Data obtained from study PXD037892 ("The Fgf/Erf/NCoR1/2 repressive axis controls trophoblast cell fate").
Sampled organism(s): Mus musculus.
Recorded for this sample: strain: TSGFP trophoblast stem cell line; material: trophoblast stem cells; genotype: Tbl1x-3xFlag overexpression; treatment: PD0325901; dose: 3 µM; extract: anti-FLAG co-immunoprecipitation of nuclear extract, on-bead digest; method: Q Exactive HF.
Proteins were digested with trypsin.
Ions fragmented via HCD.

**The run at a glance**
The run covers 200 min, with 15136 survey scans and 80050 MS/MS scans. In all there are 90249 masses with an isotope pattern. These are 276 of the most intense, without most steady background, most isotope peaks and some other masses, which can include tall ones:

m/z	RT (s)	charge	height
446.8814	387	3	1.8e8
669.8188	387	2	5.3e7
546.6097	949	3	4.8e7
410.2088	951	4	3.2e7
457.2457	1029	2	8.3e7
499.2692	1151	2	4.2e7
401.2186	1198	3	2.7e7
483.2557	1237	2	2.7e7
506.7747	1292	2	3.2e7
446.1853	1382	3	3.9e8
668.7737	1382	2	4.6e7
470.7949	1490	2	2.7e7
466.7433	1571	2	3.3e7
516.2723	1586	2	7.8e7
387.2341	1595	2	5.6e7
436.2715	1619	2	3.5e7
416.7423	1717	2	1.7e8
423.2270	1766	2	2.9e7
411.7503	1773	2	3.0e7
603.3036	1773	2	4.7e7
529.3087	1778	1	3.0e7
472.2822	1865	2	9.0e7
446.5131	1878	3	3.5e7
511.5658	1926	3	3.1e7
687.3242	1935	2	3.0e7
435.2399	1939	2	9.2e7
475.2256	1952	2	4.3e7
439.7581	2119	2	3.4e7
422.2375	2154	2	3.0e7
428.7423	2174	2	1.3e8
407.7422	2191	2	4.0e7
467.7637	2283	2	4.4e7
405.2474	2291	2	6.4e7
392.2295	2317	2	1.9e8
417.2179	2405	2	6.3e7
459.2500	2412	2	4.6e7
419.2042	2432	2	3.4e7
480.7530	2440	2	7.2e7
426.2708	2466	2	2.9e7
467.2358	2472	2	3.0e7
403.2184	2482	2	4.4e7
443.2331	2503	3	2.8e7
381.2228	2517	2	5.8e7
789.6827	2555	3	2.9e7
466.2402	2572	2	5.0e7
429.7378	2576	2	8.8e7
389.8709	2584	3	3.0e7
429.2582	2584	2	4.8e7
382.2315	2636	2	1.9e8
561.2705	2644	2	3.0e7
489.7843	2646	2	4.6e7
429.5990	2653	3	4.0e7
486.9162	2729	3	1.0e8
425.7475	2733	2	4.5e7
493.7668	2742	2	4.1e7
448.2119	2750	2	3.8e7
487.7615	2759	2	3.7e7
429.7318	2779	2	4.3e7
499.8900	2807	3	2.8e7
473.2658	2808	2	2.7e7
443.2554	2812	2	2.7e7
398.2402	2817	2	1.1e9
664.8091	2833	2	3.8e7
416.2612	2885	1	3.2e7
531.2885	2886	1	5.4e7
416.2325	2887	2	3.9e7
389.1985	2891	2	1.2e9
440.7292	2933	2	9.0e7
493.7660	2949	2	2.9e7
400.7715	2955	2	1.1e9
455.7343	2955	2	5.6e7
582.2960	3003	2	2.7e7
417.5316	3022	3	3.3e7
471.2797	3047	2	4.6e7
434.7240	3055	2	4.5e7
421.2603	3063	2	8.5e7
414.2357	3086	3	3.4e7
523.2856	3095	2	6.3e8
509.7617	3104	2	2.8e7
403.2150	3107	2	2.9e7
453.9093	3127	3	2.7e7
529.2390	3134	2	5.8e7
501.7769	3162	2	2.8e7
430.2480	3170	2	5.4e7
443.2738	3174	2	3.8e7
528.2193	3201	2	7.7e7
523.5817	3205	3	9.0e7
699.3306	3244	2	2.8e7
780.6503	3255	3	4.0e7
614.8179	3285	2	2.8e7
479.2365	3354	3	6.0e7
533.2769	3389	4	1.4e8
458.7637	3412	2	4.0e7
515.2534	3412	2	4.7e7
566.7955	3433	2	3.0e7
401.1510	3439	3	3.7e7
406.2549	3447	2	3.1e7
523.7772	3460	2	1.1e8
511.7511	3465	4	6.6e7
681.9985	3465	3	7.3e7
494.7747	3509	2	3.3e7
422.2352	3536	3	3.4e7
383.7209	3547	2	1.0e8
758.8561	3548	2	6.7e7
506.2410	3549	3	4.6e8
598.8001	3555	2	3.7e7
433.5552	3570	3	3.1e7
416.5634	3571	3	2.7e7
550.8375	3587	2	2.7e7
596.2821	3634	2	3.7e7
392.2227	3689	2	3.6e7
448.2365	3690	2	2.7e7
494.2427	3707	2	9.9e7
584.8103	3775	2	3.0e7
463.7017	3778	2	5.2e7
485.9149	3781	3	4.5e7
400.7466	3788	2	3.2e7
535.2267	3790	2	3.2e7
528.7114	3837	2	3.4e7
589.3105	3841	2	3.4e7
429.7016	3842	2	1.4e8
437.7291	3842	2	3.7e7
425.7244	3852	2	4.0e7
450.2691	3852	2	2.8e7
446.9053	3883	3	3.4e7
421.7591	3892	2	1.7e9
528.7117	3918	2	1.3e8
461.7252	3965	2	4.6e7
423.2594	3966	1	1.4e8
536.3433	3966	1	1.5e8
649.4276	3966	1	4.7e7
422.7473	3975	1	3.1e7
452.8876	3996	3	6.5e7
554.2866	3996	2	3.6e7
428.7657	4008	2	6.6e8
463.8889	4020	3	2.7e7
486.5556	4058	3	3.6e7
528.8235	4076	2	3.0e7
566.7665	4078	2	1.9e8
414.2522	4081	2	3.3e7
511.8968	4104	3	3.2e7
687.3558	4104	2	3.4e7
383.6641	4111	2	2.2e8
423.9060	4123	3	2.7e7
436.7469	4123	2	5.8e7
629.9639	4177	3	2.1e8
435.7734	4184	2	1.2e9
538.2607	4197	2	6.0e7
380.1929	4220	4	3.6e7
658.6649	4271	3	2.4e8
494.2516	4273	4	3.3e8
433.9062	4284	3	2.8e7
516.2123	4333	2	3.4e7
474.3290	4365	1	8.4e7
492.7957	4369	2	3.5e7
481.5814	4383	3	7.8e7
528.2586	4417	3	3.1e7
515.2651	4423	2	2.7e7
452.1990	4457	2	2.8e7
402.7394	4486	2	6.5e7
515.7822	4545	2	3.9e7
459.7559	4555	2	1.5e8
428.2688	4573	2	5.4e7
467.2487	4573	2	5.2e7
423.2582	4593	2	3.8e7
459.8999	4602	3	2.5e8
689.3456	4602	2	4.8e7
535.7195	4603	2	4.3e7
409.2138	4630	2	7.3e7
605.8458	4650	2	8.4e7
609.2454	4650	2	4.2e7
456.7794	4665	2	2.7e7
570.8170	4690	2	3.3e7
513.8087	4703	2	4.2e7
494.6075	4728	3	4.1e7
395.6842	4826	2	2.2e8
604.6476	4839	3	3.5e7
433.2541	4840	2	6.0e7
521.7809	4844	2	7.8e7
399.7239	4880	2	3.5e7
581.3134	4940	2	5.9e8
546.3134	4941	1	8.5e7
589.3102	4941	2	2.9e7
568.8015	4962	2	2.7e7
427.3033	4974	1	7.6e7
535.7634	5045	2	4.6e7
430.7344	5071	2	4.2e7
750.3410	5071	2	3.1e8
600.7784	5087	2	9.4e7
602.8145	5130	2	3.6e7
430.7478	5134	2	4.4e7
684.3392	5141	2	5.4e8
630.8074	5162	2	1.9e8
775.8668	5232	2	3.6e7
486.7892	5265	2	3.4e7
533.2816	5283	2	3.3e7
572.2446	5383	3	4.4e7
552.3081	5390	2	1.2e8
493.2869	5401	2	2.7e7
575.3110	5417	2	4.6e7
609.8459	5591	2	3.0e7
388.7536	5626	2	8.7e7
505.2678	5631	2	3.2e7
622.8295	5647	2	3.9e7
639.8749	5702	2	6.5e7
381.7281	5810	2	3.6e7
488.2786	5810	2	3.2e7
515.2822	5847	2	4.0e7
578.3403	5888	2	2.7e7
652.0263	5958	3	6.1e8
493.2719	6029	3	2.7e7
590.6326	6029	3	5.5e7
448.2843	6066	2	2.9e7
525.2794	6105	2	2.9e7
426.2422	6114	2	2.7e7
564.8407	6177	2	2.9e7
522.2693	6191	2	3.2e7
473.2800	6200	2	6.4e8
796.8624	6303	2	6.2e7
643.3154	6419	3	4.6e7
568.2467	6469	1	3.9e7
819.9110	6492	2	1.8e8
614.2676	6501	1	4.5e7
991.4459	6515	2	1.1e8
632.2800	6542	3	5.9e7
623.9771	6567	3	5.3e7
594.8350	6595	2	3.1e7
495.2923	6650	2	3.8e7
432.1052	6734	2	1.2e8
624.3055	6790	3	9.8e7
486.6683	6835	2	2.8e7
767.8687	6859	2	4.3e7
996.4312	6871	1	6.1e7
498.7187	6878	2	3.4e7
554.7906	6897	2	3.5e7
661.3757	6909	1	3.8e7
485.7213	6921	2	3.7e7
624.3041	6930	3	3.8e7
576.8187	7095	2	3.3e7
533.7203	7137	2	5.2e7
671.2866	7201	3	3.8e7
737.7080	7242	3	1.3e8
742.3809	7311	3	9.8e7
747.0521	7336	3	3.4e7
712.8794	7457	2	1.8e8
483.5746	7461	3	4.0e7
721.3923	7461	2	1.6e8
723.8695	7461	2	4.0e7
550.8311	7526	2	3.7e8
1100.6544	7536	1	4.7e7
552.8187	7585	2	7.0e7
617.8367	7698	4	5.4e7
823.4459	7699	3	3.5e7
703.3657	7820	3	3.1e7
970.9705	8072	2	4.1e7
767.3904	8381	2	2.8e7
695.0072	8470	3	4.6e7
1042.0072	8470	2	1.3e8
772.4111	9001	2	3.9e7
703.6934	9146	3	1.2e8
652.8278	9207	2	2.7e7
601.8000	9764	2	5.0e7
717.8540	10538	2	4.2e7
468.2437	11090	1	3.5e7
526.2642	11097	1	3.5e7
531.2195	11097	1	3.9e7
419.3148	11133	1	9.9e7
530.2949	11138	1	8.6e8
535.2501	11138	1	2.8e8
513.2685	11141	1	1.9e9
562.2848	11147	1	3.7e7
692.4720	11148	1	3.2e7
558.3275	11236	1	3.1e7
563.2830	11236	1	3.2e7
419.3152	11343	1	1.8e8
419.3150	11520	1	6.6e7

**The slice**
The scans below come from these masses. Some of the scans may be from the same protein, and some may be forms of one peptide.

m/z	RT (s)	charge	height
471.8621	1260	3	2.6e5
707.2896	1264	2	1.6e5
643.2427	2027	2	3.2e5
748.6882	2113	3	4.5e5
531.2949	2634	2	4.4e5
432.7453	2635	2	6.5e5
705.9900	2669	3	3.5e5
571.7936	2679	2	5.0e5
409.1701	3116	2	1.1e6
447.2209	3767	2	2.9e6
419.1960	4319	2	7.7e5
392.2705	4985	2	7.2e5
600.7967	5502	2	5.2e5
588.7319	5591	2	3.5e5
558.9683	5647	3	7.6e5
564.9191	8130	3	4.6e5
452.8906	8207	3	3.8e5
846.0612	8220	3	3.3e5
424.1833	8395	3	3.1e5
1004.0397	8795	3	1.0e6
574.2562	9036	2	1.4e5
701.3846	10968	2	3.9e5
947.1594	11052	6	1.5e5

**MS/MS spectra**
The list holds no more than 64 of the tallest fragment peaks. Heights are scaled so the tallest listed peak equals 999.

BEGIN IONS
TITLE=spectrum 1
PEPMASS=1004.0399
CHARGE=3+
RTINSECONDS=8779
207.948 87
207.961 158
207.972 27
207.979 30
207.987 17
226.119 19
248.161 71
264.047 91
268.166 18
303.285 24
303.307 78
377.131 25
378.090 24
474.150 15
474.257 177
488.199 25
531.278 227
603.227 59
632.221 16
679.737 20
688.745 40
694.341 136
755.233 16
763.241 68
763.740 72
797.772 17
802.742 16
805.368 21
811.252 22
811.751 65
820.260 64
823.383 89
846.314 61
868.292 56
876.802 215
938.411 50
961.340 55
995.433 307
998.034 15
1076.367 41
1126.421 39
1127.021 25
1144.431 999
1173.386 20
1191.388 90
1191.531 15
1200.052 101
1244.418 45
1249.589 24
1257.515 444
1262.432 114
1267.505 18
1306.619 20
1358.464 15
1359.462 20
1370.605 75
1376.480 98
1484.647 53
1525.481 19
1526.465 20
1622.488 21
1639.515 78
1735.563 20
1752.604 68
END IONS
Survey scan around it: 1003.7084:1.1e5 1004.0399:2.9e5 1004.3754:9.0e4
Call: DKEDDGGEDDDANC(+45.99)NLIC(+45.99)GDEYGPETK at M+1 (very strong, 99%)
Interpreted peaks: 226.119 is b2-H2O, 248.161 is y2, 264.047 is NC(+45.99) internal, 377.131 is C(+45.99)NL internal, 378.090 is NC(+45.99)N internal, 474.257 is y4, 488.199 is b4, 531.278 is y5, 603.227 is b5, 679.737 is b13-H2O++, 688.745 is b13++, 694.341 is y6, 763.241 is b14++, 763.740 is b14++ isotope, 805.368 is y7-H2O, 811.252 is b15-H2O++, 811.751 is b15-NH3++, 820.260 is b15++, 823.383 is y7, 846.314 is b8, 868.292 is b16-NH3++, 876.802 is b16++, 938.411 is y8, 961.340 is b9, 995.433 is y9, 998.034 is prec-NH3+++, 1076.367 is b10, 1126.421 is y10-H2O, 1144.431 is y10, 1173.386 is b11-H2O, 1191.388 is b11, 1244.418 is b12-H2O, 1257.515 is y11, 1262.432 is b12, 1358.464 is b13-H2O, 1359.462 is b13-H2O isotope, 1370.605 is y12, 1376.480 is b13, 1484.647 is y13, 1525.481 is b14, 1622.488 is b15-NH3, 1639.515 is b15, 1735.563 is b16-NH3, 1752.604 is b16

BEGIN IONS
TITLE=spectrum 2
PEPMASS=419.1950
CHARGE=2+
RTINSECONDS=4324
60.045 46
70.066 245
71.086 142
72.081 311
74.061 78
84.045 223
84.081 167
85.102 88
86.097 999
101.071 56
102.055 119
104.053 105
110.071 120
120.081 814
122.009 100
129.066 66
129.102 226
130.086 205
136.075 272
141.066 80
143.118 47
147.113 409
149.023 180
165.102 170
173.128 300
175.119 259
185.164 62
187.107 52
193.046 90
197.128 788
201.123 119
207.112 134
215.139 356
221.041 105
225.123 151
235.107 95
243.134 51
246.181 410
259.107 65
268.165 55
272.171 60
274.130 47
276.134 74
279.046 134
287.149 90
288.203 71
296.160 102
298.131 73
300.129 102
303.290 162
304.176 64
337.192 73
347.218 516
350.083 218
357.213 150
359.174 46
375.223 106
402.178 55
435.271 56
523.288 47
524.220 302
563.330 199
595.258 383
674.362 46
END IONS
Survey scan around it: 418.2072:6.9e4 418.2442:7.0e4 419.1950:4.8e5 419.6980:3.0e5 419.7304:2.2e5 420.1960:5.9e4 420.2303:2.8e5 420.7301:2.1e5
Call: ELAC(+45.99)EVK (very strong, 99%)
Interpreted peaks: 72.081 is Imm-V, 84.045 is Imm-E-H2O, 84.081 is Imm-K-NH3, 86.097 is Imm-L/I, 102.055 is a1, 129.102 is y1-H2O, 130.086 is y1-NH3, 147.113 is y1, 215.139 is a2, 225.123 is b2-H2O, 243.134 is b2, 246.181 is y2, 296.160 is b3-H2O, 298.131 is y5++, 350.083 is AC(+45.99)E internal, 357.213 is y3-H2O, 375.223 is y3, 524.220 is y4, 595.258 is y5

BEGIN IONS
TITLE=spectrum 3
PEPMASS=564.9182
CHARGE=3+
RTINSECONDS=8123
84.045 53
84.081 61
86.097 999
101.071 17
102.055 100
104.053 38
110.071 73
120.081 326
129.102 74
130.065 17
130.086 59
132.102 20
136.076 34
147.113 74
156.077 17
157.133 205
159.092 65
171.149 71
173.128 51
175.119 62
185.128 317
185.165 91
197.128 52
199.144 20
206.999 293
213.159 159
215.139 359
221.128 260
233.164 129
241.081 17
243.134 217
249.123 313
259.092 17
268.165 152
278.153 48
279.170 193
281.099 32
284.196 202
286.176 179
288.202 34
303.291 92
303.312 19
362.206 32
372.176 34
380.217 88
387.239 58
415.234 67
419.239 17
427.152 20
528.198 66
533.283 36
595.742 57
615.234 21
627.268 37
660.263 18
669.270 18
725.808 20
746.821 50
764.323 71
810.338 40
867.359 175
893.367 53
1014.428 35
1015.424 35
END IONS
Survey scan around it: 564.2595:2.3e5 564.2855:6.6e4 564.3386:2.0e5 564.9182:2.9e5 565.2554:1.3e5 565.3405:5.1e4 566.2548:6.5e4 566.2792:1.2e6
Call: IELEEWEHVTC(+45.99)MK (very strong, 99%)
Interpreted peaks: 84.045 is Imm-E-H2O, 84.081 is Imm-K-NH3, 86.097 is Imm-L/I, 102.055 is Imm-E, 104.053 is Imm-M, 110.071 is Imm-H, 129.102 is y1-H2O, 130.086 is y1-NH3, 147.113 is y1, 159.092 is Imm-W, 215.139 is a2, 243.134 is b2, 278.153 is y2, 372.176 is ELE internal, 427.152 is y3, 528.198 is y4, 595.742 is y9-H2O++, 627.268 is y5, 660.263 is y10-H2O++, 669.270 is y10++, 725.808 is y11++, 764.323 is y6, 893.367 is y7

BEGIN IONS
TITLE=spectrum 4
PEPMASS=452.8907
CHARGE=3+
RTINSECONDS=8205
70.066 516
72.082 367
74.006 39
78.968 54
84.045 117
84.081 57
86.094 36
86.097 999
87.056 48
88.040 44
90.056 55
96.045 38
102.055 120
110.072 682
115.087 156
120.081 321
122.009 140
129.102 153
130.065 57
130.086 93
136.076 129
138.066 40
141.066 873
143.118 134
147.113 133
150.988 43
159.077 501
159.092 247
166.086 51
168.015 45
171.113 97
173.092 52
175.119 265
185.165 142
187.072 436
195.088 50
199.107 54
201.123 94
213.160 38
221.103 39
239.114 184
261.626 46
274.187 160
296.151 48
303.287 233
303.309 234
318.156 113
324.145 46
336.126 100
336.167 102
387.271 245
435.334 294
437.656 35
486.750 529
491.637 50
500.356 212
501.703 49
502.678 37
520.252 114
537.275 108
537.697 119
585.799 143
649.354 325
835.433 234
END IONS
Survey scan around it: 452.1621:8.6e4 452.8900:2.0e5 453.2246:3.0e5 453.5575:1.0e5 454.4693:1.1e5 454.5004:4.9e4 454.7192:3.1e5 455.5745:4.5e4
Call: ADPTHWC(+45.99)LLVR (very strong, 99%)
Interpreted peaks: 70.066 is Imm-P, 72.082 is Imm-V, 86.097 is Imm-L/I, 88.040 is Imm-D, 110.072 is Imm-H, 159.077 is a2, 159.092 is Imm-W, 171.113 is PT-CO internal, 175.119 is y1, 185.165 is LV-CO internal, 187.072 is b2, 199.107 is PT internal, 213.160 is LV internal, 221.103 is TH-H2O internal, 239.114 is TH internal, 274.187 is y2, 296.151 is HW-CO internal, 318.156 is PTH-H2O internal, 324.145 is HW internal, 336.167 is PTH internal, 387.271 is y3, 486.750 is y7++, 500.356 is y4, 537.275 is y8++, 585.799 is y9++, 649.354 is y5, 835.433 is y6

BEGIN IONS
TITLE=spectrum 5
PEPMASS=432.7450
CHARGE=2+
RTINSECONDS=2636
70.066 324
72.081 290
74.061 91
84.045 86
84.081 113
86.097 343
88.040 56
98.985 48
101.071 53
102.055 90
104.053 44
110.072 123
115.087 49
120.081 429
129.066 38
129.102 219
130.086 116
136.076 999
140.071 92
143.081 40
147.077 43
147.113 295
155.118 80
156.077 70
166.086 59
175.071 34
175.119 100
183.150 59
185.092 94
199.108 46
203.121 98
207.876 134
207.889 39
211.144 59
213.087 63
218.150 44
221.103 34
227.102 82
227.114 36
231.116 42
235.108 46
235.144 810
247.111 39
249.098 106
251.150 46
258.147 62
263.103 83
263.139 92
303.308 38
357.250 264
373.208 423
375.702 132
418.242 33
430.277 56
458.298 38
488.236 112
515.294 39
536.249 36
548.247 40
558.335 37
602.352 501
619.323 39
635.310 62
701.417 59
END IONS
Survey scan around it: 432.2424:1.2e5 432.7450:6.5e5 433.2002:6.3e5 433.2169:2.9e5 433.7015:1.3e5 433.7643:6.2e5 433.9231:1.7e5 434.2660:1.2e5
Call: YVGSTPLK (strong, 95%)
Interpreted peaks: 70.066 is Imm-P, 72.081 is Imm-V, 74.061 is Imm-T, 84.081 is Imm-K-NH3, 86.097 is Imm-L/I, 129.102 is y1-H2O, 130.086 is y1-NH3, 136.076 is Imm-Y, 147.113 is y1, 183.150 is PL-CO internal, 199.108 is TP internal, 211.144 is PL internal, 235.144 is a2, 263.139 is b2, 357.250 is y3, 458.298 is y4, 602.352 is y6, 701.417 is y7

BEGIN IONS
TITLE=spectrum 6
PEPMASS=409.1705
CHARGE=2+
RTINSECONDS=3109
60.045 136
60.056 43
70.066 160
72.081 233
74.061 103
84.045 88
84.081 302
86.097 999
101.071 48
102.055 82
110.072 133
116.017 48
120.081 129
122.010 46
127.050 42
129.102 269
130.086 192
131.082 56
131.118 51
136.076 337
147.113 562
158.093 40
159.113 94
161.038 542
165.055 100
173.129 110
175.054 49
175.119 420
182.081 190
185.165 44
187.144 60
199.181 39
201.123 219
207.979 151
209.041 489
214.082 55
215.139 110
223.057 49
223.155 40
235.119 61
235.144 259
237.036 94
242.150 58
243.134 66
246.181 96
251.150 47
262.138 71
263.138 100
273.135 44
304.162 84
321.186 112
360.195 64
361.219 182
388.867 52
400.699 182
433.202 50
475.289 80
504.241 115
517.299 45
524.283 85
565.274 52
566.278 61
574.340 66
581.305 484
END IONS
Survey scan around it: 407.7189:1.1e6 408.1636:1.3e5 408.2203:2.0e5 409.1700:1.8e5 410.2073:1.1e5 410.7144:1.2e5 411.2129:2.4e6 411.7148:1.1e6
Call: SC(+45.99)GYSVR (very strong, 98%)
Interpreted peaks: 60.045 is a1, 72.081 is Imm-V, 136.076 is Imm-Y, 158.093 is y1-NH3, 175.119 is y1, 209.041 is a2, 237.036 is b2, 361.219 is y3, 524.283 is y4, 581.305 is y5

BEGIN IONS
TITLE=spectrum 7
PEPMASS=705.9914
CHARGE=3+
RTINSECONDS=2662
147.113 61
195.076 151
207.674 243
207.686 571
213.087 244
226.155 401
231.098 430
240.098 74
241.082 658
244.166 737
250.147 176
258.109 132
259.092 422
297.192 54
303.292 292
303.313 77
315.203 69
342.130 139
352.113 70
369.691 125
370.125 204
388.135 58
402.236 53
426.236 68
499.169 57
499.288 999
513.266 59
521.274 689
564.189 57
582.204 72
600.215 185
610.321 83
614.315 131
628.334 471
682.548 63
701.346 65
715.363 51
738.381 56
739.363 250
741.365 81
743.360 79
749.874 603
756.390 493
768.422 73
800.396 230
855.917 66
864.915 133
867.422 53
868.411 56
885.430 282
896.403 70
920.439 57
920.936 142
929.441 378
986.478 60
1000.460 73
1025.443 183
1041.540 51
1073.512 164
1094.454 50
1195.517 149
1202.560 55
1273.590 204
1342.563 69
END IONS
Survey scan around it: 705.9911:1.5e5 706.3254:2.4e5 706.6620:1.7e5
Call: EEEETPKAESTEQEPSAPK (very strong, 99%)
Interpreted peaks: 147.113 is y1, 226.155 is y2-H2O, 231.098 is a2, 240.098 is EQ-H2O internal, 241.082 is b2-H2O, 244.166 is y2, 250.147 is y5++, 258.109 is EQ internal, 259.092 is b2, 297.192 is y3-H2O, 315.203 is y3, 369.691 is y7-H2O++, 370.125 is b3-H2O, 388.135 is b3, 402.236 is y4, 426.236 is PKAE internal, 499.169 is b4-H2O, 499.288 is y5, 513.266 is PKAES internal, 600.215 is b5-H2O, 610.321 is y6-H2O, 614.315 is PKAEST internal, 628.334 is y6, 701.346 is y13++, 738.381 is y7-H2O, 739.363 is y7-NH3, 741.365 is y14-NH3++, 749.874 is y14++, 756.390 is y7, 800.396 is y15++, 855.917 is y16-H2O++, 864.915 is y16++, 867.422 is y8-H2O, 868.411 is y8-NH3, 885.430 is y8, 896.403 is b8-H2O, 920.439 is y17-H2O++, 920.936 is y17-NH3++, 929.441 is y17++, 986.478 is y9, 1025.443 is b9-H2O, 1073.512 is y10, 1202.560 is y11, 1273.590 is y12, 1342.563 is b12-H2O

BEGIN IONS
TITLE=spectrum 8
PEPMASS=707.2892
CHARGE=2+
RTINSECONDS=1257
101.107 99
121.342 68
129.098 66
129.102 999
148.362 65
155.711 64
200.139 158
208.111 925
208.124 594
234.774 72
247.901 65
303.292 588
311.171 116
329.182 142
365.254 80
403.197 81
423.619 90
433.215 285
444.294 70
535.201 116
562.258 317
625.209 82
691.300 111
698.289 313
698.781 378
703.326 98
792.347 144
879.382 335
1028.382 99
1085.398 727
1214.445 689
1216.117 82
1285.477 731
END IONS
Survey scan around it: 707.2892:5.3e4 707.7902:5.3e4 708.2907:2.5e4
Call: KAEGC(+45.99)STEEGSGGR (very strong, 99%)
Interpreted peaks: 101.107 is a1, 200.139 is b2, 311.171 is b3-H2O, 329.182 is b3, 433.215 is y5, 535.201 is b5, 562.258 is y6, 691.300 is y7, 698.289 is prec-H2O++, 698.781 is prec-NH3++, 792.347 is y8, 879.382 is y9, 1028.382 is y10, 1085.398 is y11, 1214.445 is y12, 1285.477 is y13

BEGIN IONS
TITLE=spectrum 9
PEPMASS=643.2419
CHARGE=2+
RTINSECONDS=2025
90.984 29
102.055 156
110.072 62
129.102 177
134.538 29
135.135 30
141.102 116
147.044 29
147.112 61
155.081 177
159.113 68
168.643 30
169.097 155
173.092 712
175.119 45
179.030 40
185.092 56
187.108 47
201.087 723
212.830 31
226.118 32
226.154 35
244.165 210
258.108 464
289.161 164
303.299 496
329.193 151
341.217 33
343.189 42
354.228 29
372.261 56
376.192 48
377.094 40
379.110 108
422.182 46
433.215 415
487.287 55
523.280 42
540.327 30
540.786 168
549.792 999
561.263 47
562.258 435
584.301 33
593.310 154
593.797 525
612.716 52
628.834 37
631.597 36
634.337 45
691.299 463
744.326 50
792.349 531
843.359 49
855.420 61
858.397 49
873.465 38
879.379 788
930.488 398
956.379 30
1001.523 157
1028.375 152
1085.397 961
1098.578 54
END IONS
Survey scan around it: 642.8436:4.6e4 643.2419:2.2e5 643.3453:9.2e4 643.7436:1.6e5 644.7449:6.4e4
Compared with scan 8, this peptide measures about 128.09 Da lighter. Shared peaks include scan 8's y5, y6, y7, y8, y9, y10 and y11. Moved by the same mass: scan 8's b3 to 201.087 (b2 here).
Call: AEGC(+45.99)STEEGSGGR (very strong, 99%)
Interpreted peaks: 102.055 is Imm-E, 173.092 is a2, 175.119 is y1, 201.087 is b2, 258.108 is b3, 289.161 is y3, 376.192 is y4, 433.215 is y5, 562.258 is y6, 691.299 is y7, 792.349 is y8, 879.379 is y9, 1028.375 is y10, 1085.397 is y11

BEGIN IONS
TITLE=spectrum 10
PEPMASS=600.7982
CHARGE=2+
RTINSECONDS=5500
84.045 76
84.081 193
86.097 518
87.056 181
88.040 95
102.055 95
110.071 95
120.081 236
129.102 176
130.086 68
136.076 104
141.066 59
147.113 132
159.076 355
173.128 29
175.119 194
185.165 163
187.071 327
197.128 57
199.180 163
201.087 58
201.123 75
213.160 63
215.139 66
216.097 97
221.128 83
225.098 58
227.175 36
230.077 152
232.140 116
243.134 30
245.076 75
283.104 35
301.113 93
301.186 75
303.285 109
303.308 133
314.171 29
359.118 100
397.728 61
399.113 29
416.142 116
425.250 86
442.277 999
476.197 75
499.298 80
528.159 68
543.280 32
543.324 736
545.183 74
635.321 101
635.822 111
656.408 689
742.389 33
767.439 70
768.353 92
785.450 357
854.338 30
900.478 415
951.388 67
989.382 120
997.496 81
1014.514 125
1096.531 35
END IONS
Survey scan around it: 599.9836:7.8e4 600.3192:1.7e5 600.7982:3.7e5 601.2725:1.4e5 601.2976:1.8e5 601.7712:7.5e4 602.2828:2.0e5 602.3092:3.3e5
Call: DANDELTPLGR (very strong, 99%)
Interpreted peaks: 84.045 is Imm-E-H2O, 86.097 is Imm-L/I, 87.056 is Imm-N, 88.040 is a1, 102.055 is Imm-E, 159.076 is a2, 175.119 is y1, 187.071 is b2, 197.128 is LT-H2O internal, 215.139 is LT internal, 230.077 is ND internal, 232.140 is y2, 243.134 is EL internal, 245.076 is DE internal, 283.104 is b3-H2O, 301.113 is b3, 359.118 is NDE internal, 399.113 is b4-NH3, 416.142 is b4, 425.250 is y4-NH3, 442.277 is y4, 528.159 is b5-NH3, 543.280 is y10++, 543.324 is y5, 545.183 is b5, 656.408 is y6, 767.439 is y7-H2O, 785.450 is y7, 900.478 is y8, 997.496 is y9-NH3, 1014.514 is y9

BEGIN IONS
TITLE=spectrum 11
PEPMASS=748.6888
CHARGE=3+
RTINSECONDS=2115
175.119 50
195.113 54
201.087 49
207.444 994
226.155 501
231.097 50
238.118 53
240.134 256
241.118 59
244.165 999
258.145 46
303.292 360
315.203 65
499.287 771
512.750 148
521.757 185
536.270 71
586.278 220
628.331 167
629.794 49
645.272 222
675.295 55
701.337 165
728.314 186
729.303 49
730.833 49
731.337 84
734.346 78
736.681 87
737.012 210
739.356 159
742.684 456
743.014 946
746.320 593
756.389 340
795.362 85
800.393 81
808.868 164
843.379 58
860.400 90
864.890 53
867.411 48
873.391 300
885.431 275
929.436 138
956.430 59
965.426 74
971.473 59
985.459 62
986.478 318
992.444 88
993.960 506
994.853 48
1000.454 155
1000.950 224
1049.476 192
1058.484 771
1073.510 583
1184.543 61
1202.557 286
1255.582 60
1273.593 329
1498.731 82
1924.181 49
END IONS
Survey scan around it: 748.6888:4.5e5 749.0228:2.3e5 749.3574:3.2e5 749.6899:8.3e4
Compared with scan 7, the neutral mass is about 128.09 Da heavier. Recurring here: scan 7's y7, y8, y9, y10, y11, y12, y15++ and y17++.
Call: KEEEETPKAESTEQEPSAPK (very strong, 99%)
Interpreted peaks: 201.087 is AE internal, 226.155 is y2-H2O, 231.097 is ET internal, 240.134 is b2-H2O, 241.118 is b2-NH3, 244.165 is y2, 258.145 is b2, 315.203 is y3, 499.287 is y5, 512.750 is b9-H2O++, 521.757 is b9++, 586.278 is b10++, 628.331 is y6, 629.794 is b11++, 645.272 is b5, 728.314 is b6-H2O, 739.356 is y7-NH3, 742.684 is prec-H2O+++, 743.014 is prec-NH3+++, 746.320 is b6, 756.389 is y7, 800.393 is y15++, 808.868 is b14++, 843.379 is b7, 873.391 is b15++, 885.431 is y8, 929.436 is y17++, 956.430 is b17-H2O++, 965.426 is b17++, 971.473 is b8, 986.478 is y9, 992.444 is b18-NH3++, 993.960 is y18++, 1000.950 is b18++, 1049.476 is b19++, 1058.484 is y19++, 1073.510 is y10, 1184.543 is y11-H2O, 1202.557 is y11, 1255.582 is y12-H2O, 1273.593 is y12, 1498.731 is y14

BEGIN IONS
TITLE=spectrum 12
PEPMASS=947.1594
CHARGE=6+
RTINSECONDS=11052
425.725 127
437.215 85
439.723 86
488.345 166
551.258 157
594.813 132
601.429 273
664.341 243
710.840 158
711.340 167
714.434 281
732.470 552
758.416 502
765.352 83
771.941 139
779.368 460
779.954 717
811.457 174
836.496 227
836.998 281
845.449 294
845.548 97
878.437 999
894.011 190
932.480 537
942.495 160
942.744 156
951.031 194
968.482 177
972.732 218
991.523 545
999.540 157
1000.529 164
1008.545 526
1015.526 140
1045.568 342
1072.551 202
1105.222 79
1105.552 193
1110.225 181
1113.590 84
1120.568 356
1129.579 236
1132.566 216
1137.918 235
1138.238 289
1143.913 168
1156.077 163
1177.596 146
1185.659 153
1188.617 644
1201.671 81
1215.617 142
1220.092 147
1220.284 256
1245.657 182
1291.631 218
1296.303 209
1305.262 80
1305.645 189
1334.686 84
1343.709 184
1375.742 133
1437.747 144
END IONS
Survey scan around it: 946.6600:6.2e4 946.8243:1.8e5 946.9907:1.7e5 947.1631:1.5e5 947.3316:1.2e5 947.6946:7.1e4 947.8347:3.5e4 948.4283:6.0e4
Call: not identified

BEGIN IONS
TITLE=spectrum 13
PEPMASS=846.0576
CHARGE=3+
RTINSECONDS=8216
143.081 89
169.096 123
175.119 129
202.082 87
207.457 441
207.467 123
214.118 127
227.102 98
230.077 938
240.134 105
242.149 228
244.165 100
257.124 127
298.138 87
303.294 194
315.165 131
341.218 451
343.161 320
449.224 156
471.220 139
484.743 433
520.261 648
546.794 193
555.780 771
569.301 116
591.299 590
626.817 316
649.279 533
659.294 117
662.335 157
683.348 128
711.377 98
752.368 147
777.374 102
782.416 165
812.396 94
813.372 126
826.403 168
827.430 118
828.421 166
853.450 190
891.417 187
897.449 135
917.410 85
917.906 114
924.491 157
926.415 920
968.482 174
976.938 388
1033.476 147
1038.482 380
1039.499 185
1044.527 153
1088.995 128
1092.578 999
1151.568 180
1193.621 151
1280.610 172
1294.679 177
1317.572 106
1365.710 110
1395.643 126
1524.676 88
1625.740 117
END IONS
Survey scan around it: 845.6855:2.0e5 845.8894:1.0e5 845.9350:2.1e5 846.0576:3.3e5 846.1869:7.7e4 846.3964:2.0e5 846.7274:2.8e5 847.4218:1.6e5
Call: DNIQLTPETEDEIFNKPEC(+45.99)VR (very strong, 99%)
Interpreted peaks: 175.119 is y1, 202.082 is a2, 230.077 is b2, 315.165 is a3, 343.161 is b3, 471.220 is b4, 649.279 is y5, 777.374 is y6, 813.372 is y13++, 891.417 is y7, 917.410 is y15-H2O++, 917.906 is y15-NH3++, 926.415 is y15++, 976.938 is y16++, 1033.476 is y17++, 1038.482 is y8, 1088.995 is y18-NH3++, 1151.568 is y9, 1280.610 is y10, 1395.643 is y11, 1524.676 is y12, 1625.740 is y13

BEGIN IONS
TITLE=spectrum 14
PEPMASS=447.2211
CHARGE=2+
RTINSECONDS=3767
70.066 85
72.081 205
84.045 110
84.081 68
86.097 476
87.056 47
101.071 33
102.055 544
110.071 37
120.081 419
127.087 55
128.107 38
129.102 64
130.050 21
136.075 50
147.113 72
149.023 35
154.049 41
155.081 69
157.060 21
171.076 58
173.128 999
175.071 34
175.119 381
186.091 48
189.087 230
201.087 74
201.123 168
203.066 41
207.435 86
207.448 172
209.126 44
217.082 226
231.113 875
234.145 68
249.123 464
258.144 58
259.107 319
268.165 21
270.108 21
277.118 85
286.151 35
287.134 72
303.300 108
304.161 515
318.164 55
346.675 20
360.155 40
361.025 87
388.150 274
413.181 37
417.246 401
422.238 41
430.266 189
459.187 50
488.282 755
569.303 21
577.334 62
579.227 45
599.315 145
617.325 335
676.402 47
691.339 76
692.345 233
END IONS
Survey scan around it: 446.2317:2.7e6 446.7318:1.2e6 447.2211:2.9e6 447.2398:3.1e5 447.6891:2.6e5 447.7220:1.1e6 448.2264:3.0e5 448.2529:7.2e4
Call: EFEAIER (very strong, 99%)
Interpreted peaks: 84.045 is Imm-E-H2O, 86.097 is Imm-L/I, 102.055 is a1, 120.081 is Imm-F, 175.119 is y1, 201.087 is EA internal, 249.123 is a2, 259.107 is b2-H2O, 277.118 is b2, 286.151 is y2-H2O, 287.134 is y2-NH3, 304.161 is y2, 388.150 is b3-H2O, 417.246 is y3, 459.187 is b4-H2O, 488.282 is y4, 599.315 is y5-H2O, 617.325 is y5

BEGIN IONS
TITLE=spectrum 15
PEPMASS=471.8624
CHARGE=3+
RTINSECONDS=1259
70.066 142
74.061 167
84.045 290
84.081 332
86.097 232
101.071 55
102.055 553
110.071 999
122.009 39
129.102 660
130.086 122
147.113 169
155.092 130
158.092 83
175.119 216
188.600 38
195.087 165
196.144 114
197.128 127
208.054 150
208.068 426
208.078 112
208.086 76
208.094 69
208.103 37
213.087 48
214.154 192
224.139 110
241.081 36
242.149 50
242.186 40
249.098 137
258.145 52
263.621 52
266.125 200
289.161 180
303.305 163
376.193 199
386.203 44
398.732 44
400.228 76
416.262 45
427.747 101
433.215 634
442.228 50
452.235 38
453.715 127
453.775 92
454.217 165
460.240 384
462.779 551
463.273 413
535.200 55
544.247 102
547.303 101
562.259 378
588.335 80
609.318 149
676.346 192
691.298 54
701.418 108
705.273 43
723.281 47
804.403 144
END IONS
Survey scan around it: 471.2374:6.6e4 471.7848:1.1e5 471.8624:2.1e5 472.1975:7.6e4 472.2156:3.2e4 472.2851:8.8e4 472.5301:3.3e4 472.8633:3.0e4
Same neutral mass as scan 8, at another charge and at about the same time. Recurring here: scan 8's b5, y5, y6 and y7.
Call: KAEGC(+45.99)STEEGSGGR (very strong, 99%)
Interpreted peaks: 74.061 is Imm-T, 84.045 is Imm-E-H2O, 84.081 is Imm-K-NH3, 102.055 is Imm-E, 158.092 is y1-NH3, 175.119 is y1, 188.600 is y4++, 208.103 is y5-H2O++, 289.161 is y3, 376.193 is y4, 386.203 is b4, 433.215 is y5, 535.200 is b5, 544.247 is y6-H2O, 562.259 is y6, 691.298 is y7, 705.273 is b7-H2O, 723.281 is b7

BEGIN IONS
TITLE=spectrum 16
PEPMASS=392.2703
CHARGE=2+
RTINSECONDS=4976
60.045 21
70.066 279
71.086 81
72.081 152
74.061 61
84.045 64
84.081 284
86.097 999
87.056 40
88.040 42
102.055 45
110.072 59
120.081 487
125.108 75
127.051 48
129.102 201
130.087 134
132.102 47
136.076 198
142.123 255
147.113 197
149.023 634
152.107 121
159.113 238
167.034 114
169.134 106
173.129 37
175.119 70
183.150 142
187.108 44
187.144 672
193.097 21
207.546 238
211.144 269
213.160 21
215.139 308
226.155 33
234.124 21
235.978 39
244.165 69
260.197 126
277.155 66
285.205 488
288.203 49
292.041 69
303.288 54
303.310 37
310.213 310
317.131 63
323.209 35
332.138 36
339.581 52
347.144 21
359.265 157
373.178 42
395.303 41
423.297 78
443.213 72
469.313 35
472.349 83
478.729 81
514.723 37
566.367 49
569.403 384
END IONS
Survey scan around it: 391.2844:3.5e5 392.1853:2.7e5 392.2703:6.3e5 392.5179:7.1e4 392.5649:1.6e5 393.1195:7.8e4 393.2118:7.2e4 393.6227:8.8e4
Call: LTPLVLK (moderate, 70%)
Interpreted peaks: 70.066 is Imm-P, 72.081 is Imm-V, 74.061 is Imm-T, 84.081 is Imm-K-NH3, 86.097 is Imm-L/I, 129.102 is y1-H2O, 130.087 is y1-NH3, 147.113 is y1, 183.150 is PL-CO internal, 187.144 is a2, 211.144 is PL internal, 213.160 is LV internal, 215.139 is b2, 260.197 is y2, 285.205 is y5++, 310.213 is PLV internal, 359.265 is y3, 423.297 is PLVL internal, 472.349 is y4, 569.403 is y5

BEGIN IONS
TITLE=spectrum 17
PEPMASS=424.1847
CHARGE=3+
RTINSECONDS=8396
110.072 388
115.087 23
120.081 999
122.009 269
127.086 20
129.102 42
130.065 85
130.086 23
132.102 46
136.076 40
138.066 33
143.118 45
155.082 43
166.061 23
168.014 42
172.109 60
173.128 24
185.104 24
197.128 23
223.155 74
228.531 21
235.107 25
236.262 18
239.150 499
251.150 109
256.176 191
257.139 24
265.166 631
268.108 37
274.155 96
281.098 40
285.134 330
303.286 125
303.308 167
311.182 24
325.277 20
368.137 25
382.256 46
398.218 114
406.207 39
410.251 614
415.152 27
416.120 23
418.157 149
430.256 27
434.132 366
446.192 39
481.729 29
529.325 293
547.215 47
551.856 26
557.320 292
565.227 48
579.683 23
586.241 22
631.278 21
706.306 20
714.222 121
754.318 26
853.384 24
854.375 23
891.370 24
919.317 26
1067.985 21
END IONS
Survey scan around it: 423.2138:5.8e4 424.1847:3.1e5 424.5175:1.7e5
Call: VRPGFC(+45.99)FHLC(+45.99) (very strong, 99%)
Interpreted peaks: 110.072 is Imm-H, 120.081 is b2-NH3++, 127.086 is PG-CO internal, 155.082 is PG internal, 168.014 is y1, 223.155 is HL-CO internal, 239.150 is b2-NH3, 251.150 is HL internal, 256.176 is b2, 257.139 is FH-CO internal, 281.098 is y2, 285.134 is FH internal, 311.182 is RPG internal, 382.256 is a4, 398.218 is FHL internal, 410.251 is b4, 418.157 is y3, 434.132 is C(+45.99)FH internal, 529.325 is a5, 547.215 is y4-H2O, 557.320 is b5, 565.227 is y4, 586.241 is y9++, 714.222 is y5, 853.384 is b7

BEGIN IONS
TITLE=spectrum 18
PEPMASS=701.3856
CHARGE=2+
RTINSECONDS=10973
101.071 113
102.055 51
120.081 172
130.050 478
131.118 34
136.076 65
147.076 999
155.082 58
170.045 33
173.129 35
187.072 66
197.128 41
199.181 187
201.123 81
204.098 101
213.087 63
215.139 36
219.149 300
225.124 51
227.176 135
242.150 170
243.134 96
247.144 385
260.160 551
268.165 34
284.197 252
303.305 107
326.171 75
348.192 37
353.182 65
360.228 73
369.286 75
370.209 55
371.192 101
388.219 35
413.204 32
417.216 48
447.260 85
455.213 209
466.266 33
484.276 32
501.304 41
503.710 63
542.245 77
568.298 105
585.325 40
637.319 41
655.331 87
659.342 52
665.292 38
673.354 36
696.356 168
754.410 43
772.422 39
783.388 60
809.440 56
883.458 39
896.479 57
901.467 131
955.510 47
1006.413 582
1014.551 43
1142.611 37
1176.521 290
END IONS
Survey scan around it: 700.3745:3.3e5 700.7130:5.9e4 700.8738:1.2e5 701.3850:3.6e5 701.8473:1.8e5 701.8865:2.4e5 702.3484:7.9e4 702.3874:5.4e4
Call: VFLSPDLELQLQ (very strong, 99%)
Interpreted peaks: 101.071 is Imm-Q, 102.055 is Imm-E, 120.081 is Imm-F, 130.050 is y1-NH3, 147.076 is y1, 173.129 is LS-CO internal, 201.123 is LS internal, 213.087 is PD internal, 219.149 is a2, 242.150 is y2-H2O, 243.134 is y2-NH3, 247.144 is b2, 260.160 is y2, 326.171 is PDL internal, 348.192 is FLS internal, 360.228 is b3, 370.209 is y3-H2O, 371.192 is y3-NH3, 388.219 is y3, 413.204 is LSPD internal, 447.260 is b4, 455.213 is PDLE internal, 484.276 is y4-NH3, 501.304 is y4, 568.298 is PDLEL internal, 659.342 is b6, 696.356 is PDLELQ internal, 754.410 is b7-H2O, 772.422 is b7, 883.458 is b8-H2O, 901.467 is b8, 955.510 is y8, 1014.551 is b9, 1142.611 is b10

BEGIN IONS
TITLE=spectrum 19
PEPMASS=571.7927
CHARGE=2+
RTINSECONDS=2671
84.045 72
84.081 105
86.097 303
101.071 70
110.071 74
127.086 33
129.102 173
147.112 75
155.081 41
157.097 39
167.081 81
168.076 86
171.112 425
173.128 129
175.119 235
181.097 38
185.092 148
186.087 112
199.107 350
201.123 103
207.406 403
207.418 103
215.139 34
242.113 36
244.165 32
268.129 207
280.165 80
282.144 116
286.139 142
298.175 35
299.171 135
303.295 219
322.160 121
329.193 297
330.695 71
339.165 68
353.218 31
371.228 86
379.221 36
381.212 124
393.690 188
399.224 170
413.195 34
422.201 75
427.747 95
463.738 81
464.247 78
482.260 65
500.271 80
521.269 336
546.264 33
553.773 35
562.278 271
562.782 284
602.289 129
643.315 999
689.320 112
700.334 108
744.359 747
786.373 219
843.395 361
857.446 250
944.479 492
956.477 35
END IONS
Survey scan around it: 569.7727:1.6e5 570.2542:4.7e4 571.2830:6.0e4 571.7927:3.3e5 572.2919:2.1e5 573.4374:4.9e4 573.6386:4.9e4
Call: TPSITPQQDR (very strong, 99%)
Interpreted peaks: 84.045 is Imm-Q-NH3, 86.097 is Imm-L/I, 101.071 is Imm-Q, 157.097 is PS-CO internal, 167.081 is PS-H2O internal, 171.112 is a2, 173.128 is SI-CO internal, 175.119 is y1, 181.097 is b2-H2O, 185.092 is PS internal, 199.107 is b2, 201.123 is SI internal, 215.139 is IT internal, 268.129 is b3-H2O, 280.165 is PSI-H2O internal, 286.139 is b3, 298.175 is PSI internal, 322.160 is y5++, 371.228 is a4, 381.212 is b4-H2O, 399.224 is b4, 463.738 is y8-H2O++, 482.260 is b5-H2O, 500.271 is b5, 521.269 is y9++, 546.264 is y4, 562.782 is prec-H2O++, 643.315 is y5, 744.359 is y6, 857.446 is y7, 944.479 is y8

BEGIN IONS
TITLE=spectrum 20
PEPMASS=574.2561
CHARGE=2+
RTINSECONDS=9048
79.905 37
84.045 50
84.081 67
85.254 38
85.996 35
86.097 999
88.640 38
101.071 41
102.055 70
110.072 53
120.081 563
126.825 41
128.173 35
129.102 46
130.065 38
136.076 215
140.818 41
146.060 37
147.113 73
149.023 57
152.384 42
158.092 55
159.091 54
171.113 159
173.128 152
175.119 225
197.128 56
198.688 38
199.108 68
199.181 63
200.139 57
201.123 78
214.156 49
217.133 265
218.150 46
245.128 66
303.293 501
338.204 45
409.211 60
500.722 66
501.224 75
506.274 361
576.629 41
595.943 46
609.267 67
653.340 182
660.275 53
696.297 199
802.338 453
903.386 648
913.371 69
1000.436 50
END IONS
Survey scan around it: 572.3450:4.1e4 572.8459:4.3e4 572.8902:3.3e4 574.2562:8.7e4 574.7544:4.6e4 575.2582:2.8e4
Call: FPTC(+45.99)FPSFR (very strong, 99%)
Interpreted peaks: 120.081 is Imm-F, 158.092 is y1-NH3, 171.113 is PT-CO internal, 175.119 is y1, 199.108 is PT internal, 217.133 is a2, 245.128 is b2, 500.722 is y8++, 501.224 is y8++ isotope, 506.274 is y4, 653.340 is y5, 802.338 is y6, 903.386 is y7, 1000.436 is y8

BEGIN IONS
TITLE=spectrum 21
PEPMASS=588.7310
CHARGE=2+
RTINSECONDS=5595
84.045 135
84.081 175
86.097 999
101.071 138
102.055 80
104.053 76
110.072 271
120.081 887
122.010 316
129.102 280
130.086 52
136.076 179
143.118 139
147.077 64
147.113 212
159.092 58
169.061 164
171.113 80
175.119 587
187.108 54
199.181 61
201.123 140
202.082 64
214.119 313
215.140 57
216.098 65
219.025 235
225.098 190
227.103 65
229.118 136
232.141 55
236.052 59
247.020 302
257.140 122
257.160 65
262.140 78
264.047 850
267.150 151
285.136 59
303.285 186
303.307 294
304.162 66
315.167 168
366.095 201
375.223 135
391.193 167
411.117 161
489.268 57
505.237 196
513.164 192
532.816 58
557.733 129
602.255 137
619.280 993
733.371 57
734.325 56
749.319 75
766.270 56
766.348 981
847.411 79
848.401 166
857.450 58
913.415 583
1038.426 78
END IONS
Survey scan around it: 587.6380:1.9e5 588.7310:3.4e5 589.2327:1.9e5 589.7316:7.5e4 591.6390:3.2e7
Call: C(+45.99)NFFNNSER (very strong, 99%)
Interpreted peaks: 84.045 is Imm-E-H2O, 102.055 is Imm-E, 120.081 is Imm-F, 122.010 is a1, 175.119 is y1, 202.082 is NS internal, 236.052 is a2, 247.020 is b2-NH3, 264.047 is b2, 304.162 is y2, 391.193 is y3, 411.117 is b3, 505.237 is y4, 602.255 is y5-NH3, 619.280 is y5, 749.319 is y6-NH3, 766.348 is y6, 913.415 is y7

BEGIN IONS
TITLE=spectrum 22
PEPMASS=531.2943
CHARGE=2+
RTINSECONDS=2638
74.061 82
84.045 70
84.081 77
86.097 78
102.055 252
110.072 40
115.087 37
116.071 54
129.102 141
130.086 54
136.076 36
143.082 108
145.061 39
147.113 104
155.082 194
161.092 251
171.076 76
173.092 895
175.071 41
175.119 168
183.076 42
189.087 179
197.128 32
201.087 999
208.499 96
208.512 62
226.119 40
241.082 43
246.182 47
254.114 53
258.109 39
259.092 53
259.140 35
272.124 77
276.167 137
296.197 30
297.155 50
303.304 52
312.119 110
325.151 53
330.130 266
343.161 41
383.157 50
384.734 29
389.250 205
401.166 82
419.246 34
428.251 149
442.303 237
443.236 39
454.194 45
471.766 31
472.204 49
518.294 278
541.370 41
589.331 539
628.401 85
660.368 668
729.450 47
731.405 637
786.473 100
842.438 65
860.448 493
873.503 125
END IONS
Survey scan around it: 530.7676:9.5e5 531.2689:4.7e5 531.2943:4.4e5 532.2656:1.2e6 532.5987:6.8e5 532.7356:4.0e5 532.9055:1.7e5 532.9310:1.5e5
Call: TSSGTSVPVVK (very strong, 99%)
Interpreted peaks: 74.061 is a1, 84.081 is Imm-K-NH3, 129.102 is y1-H2O, 130.086 is y1-NH3, 147.113 is y1, 161.092 is a2, 171.076 is b2-H2O, 189.087 is b2, 246.182 is y2, 258.109 is b3-H2O, 384.734 is y8-H2O++, 428.251 is y9-H2O++, 442.303 is y4, 471.766 is y10-H2O++, 541.370 is y5, 628.401 is y6, 729.450 is y7, 786.473 is y8, 873.503 is y9

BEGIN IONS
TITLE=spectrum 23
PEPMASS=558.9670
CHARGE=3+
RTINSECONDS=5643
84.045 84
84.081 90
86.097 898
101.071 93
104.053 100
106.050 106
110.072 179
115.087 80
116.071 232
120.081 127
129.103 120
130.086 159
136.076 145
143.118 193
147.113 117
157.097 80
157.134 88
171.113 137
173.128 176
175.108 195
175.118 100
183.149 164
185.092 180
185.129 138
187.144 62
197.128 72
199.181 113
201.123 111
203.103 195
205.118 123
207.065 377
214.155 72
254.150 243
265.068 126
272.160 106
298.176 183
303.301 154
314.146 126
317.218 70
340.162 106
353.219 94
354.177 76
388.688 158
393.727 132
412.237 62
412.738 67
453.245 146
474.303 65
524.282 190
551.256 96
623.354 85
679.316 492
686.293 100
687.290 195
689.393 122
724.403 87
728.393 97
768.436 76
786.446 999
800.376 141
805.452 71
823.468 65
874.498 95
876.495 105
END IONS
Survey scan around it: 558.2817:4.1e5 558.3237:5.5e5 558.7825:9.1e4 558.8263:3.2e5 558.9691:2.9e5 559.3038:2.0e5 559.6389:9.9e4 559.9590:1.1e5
Call: DQGHLQPLPSQVLSR (very strong, 99%)
Interpreted peaks: 84.045 is Imm-Q-NH3, 86.097 is Imm-L/I, 101.071 is Imm-Q, 110.072 is Imm-H, 175.118 is y1, 298.176 is LPS internal, 340.162 is b6++, 388.688 is b7++, 393.727 is y7++, 474.303 is y4, 551.256 is b5, 679.316 is b6, 689.393 is y6, 768.436 is y7-H2O, 786.446 is y7

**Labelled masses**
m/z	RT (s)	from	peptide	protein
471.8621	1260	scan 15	KAEGC(+45.99)STEEGSGGR	Cpsf1
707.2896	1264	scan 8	KAEGC(+45.99)STEEGSGGR	Cpsf1
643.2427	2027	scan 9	AEGC(+45.99)STEEGSGGR	Cpsf1
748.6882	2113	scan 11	KEEEETPKAESTEQEPSAPK	Cpsf1
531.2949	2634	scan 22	TSSGTSVPVVK	Elf4
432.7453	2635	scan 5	YVGSTPLK	Exosc1
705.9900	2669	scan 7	EEEETPKAESTEQEPSAPK	Cpsf1
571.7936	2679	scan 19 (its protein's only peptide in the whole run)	TPSITPQQDR	Arhgap11a (rests on one peptide)
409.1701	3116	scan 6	SC(+45.99)GYSVR	Dhx9
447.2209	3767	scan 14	EFEAIER	Cpsf1
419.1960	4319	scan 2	ELAC(+45.99)EVK	Myh10
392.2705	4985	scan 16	LTPLVLK (uncertain)	-
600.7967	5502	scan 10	DANDELTPLGR	Dhx9
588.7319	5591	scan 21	C(+45.99)NFFNNSER	Cpsf1
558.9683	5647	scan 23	DQGHLQPLPSQVLSR	Elf4
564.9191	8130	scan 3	IELEEWEHVTC(+45.99)MK	Cpsf1
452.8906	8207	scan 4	ADPTHWC(+45.99)LLVR	Cpsf1
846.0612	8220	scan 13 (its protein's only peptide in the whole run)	DNIQLTPETEDEIFNKPEC(+45.99)VR	Exo1 (rests on one peptide)
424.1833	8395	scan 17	VRPGFC(+45.99)FHLC(+45.99)	Dhx9
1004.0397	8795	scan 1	DKEDDGGEDDDANC(+45.99)NLIC(+45.99)GDEYGPETK at M+1	Dhx9
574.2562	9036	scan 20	FPTC(+45.99)FPSFR	Anapc4
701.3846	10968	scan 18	VFLSPDLELQLQ	Dhx9
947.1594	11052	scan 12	no label	-

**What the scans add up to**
- Scans 1, 6, 10, 17 and 18: 5 peptides of ATP-dependent RNA helicase A (Dhx9, O70133). These scans cover residues 278-289, 470-476, 597-623, 770-779 and 845-855 of its 1380 residues.
- Scans 3, 4, 7, 8, 9, 11, 14, 15 and 21: 8 peptides of Cleavage and polyadenylation specificity factor subunit 1 (Cpsf1, Q9EPU4). These scans cover residues 20-28, 543-562, 777-787, 910-923, 1054-1060 and 1090-1102 of its 1441 residues.
- Scans 22 and 23: 2 peptides of ETS-related transcription factor Elf-4 (Elf4, Q9Z2U4). These scans cover residues 526-536 and 571-585 of its 655 residues.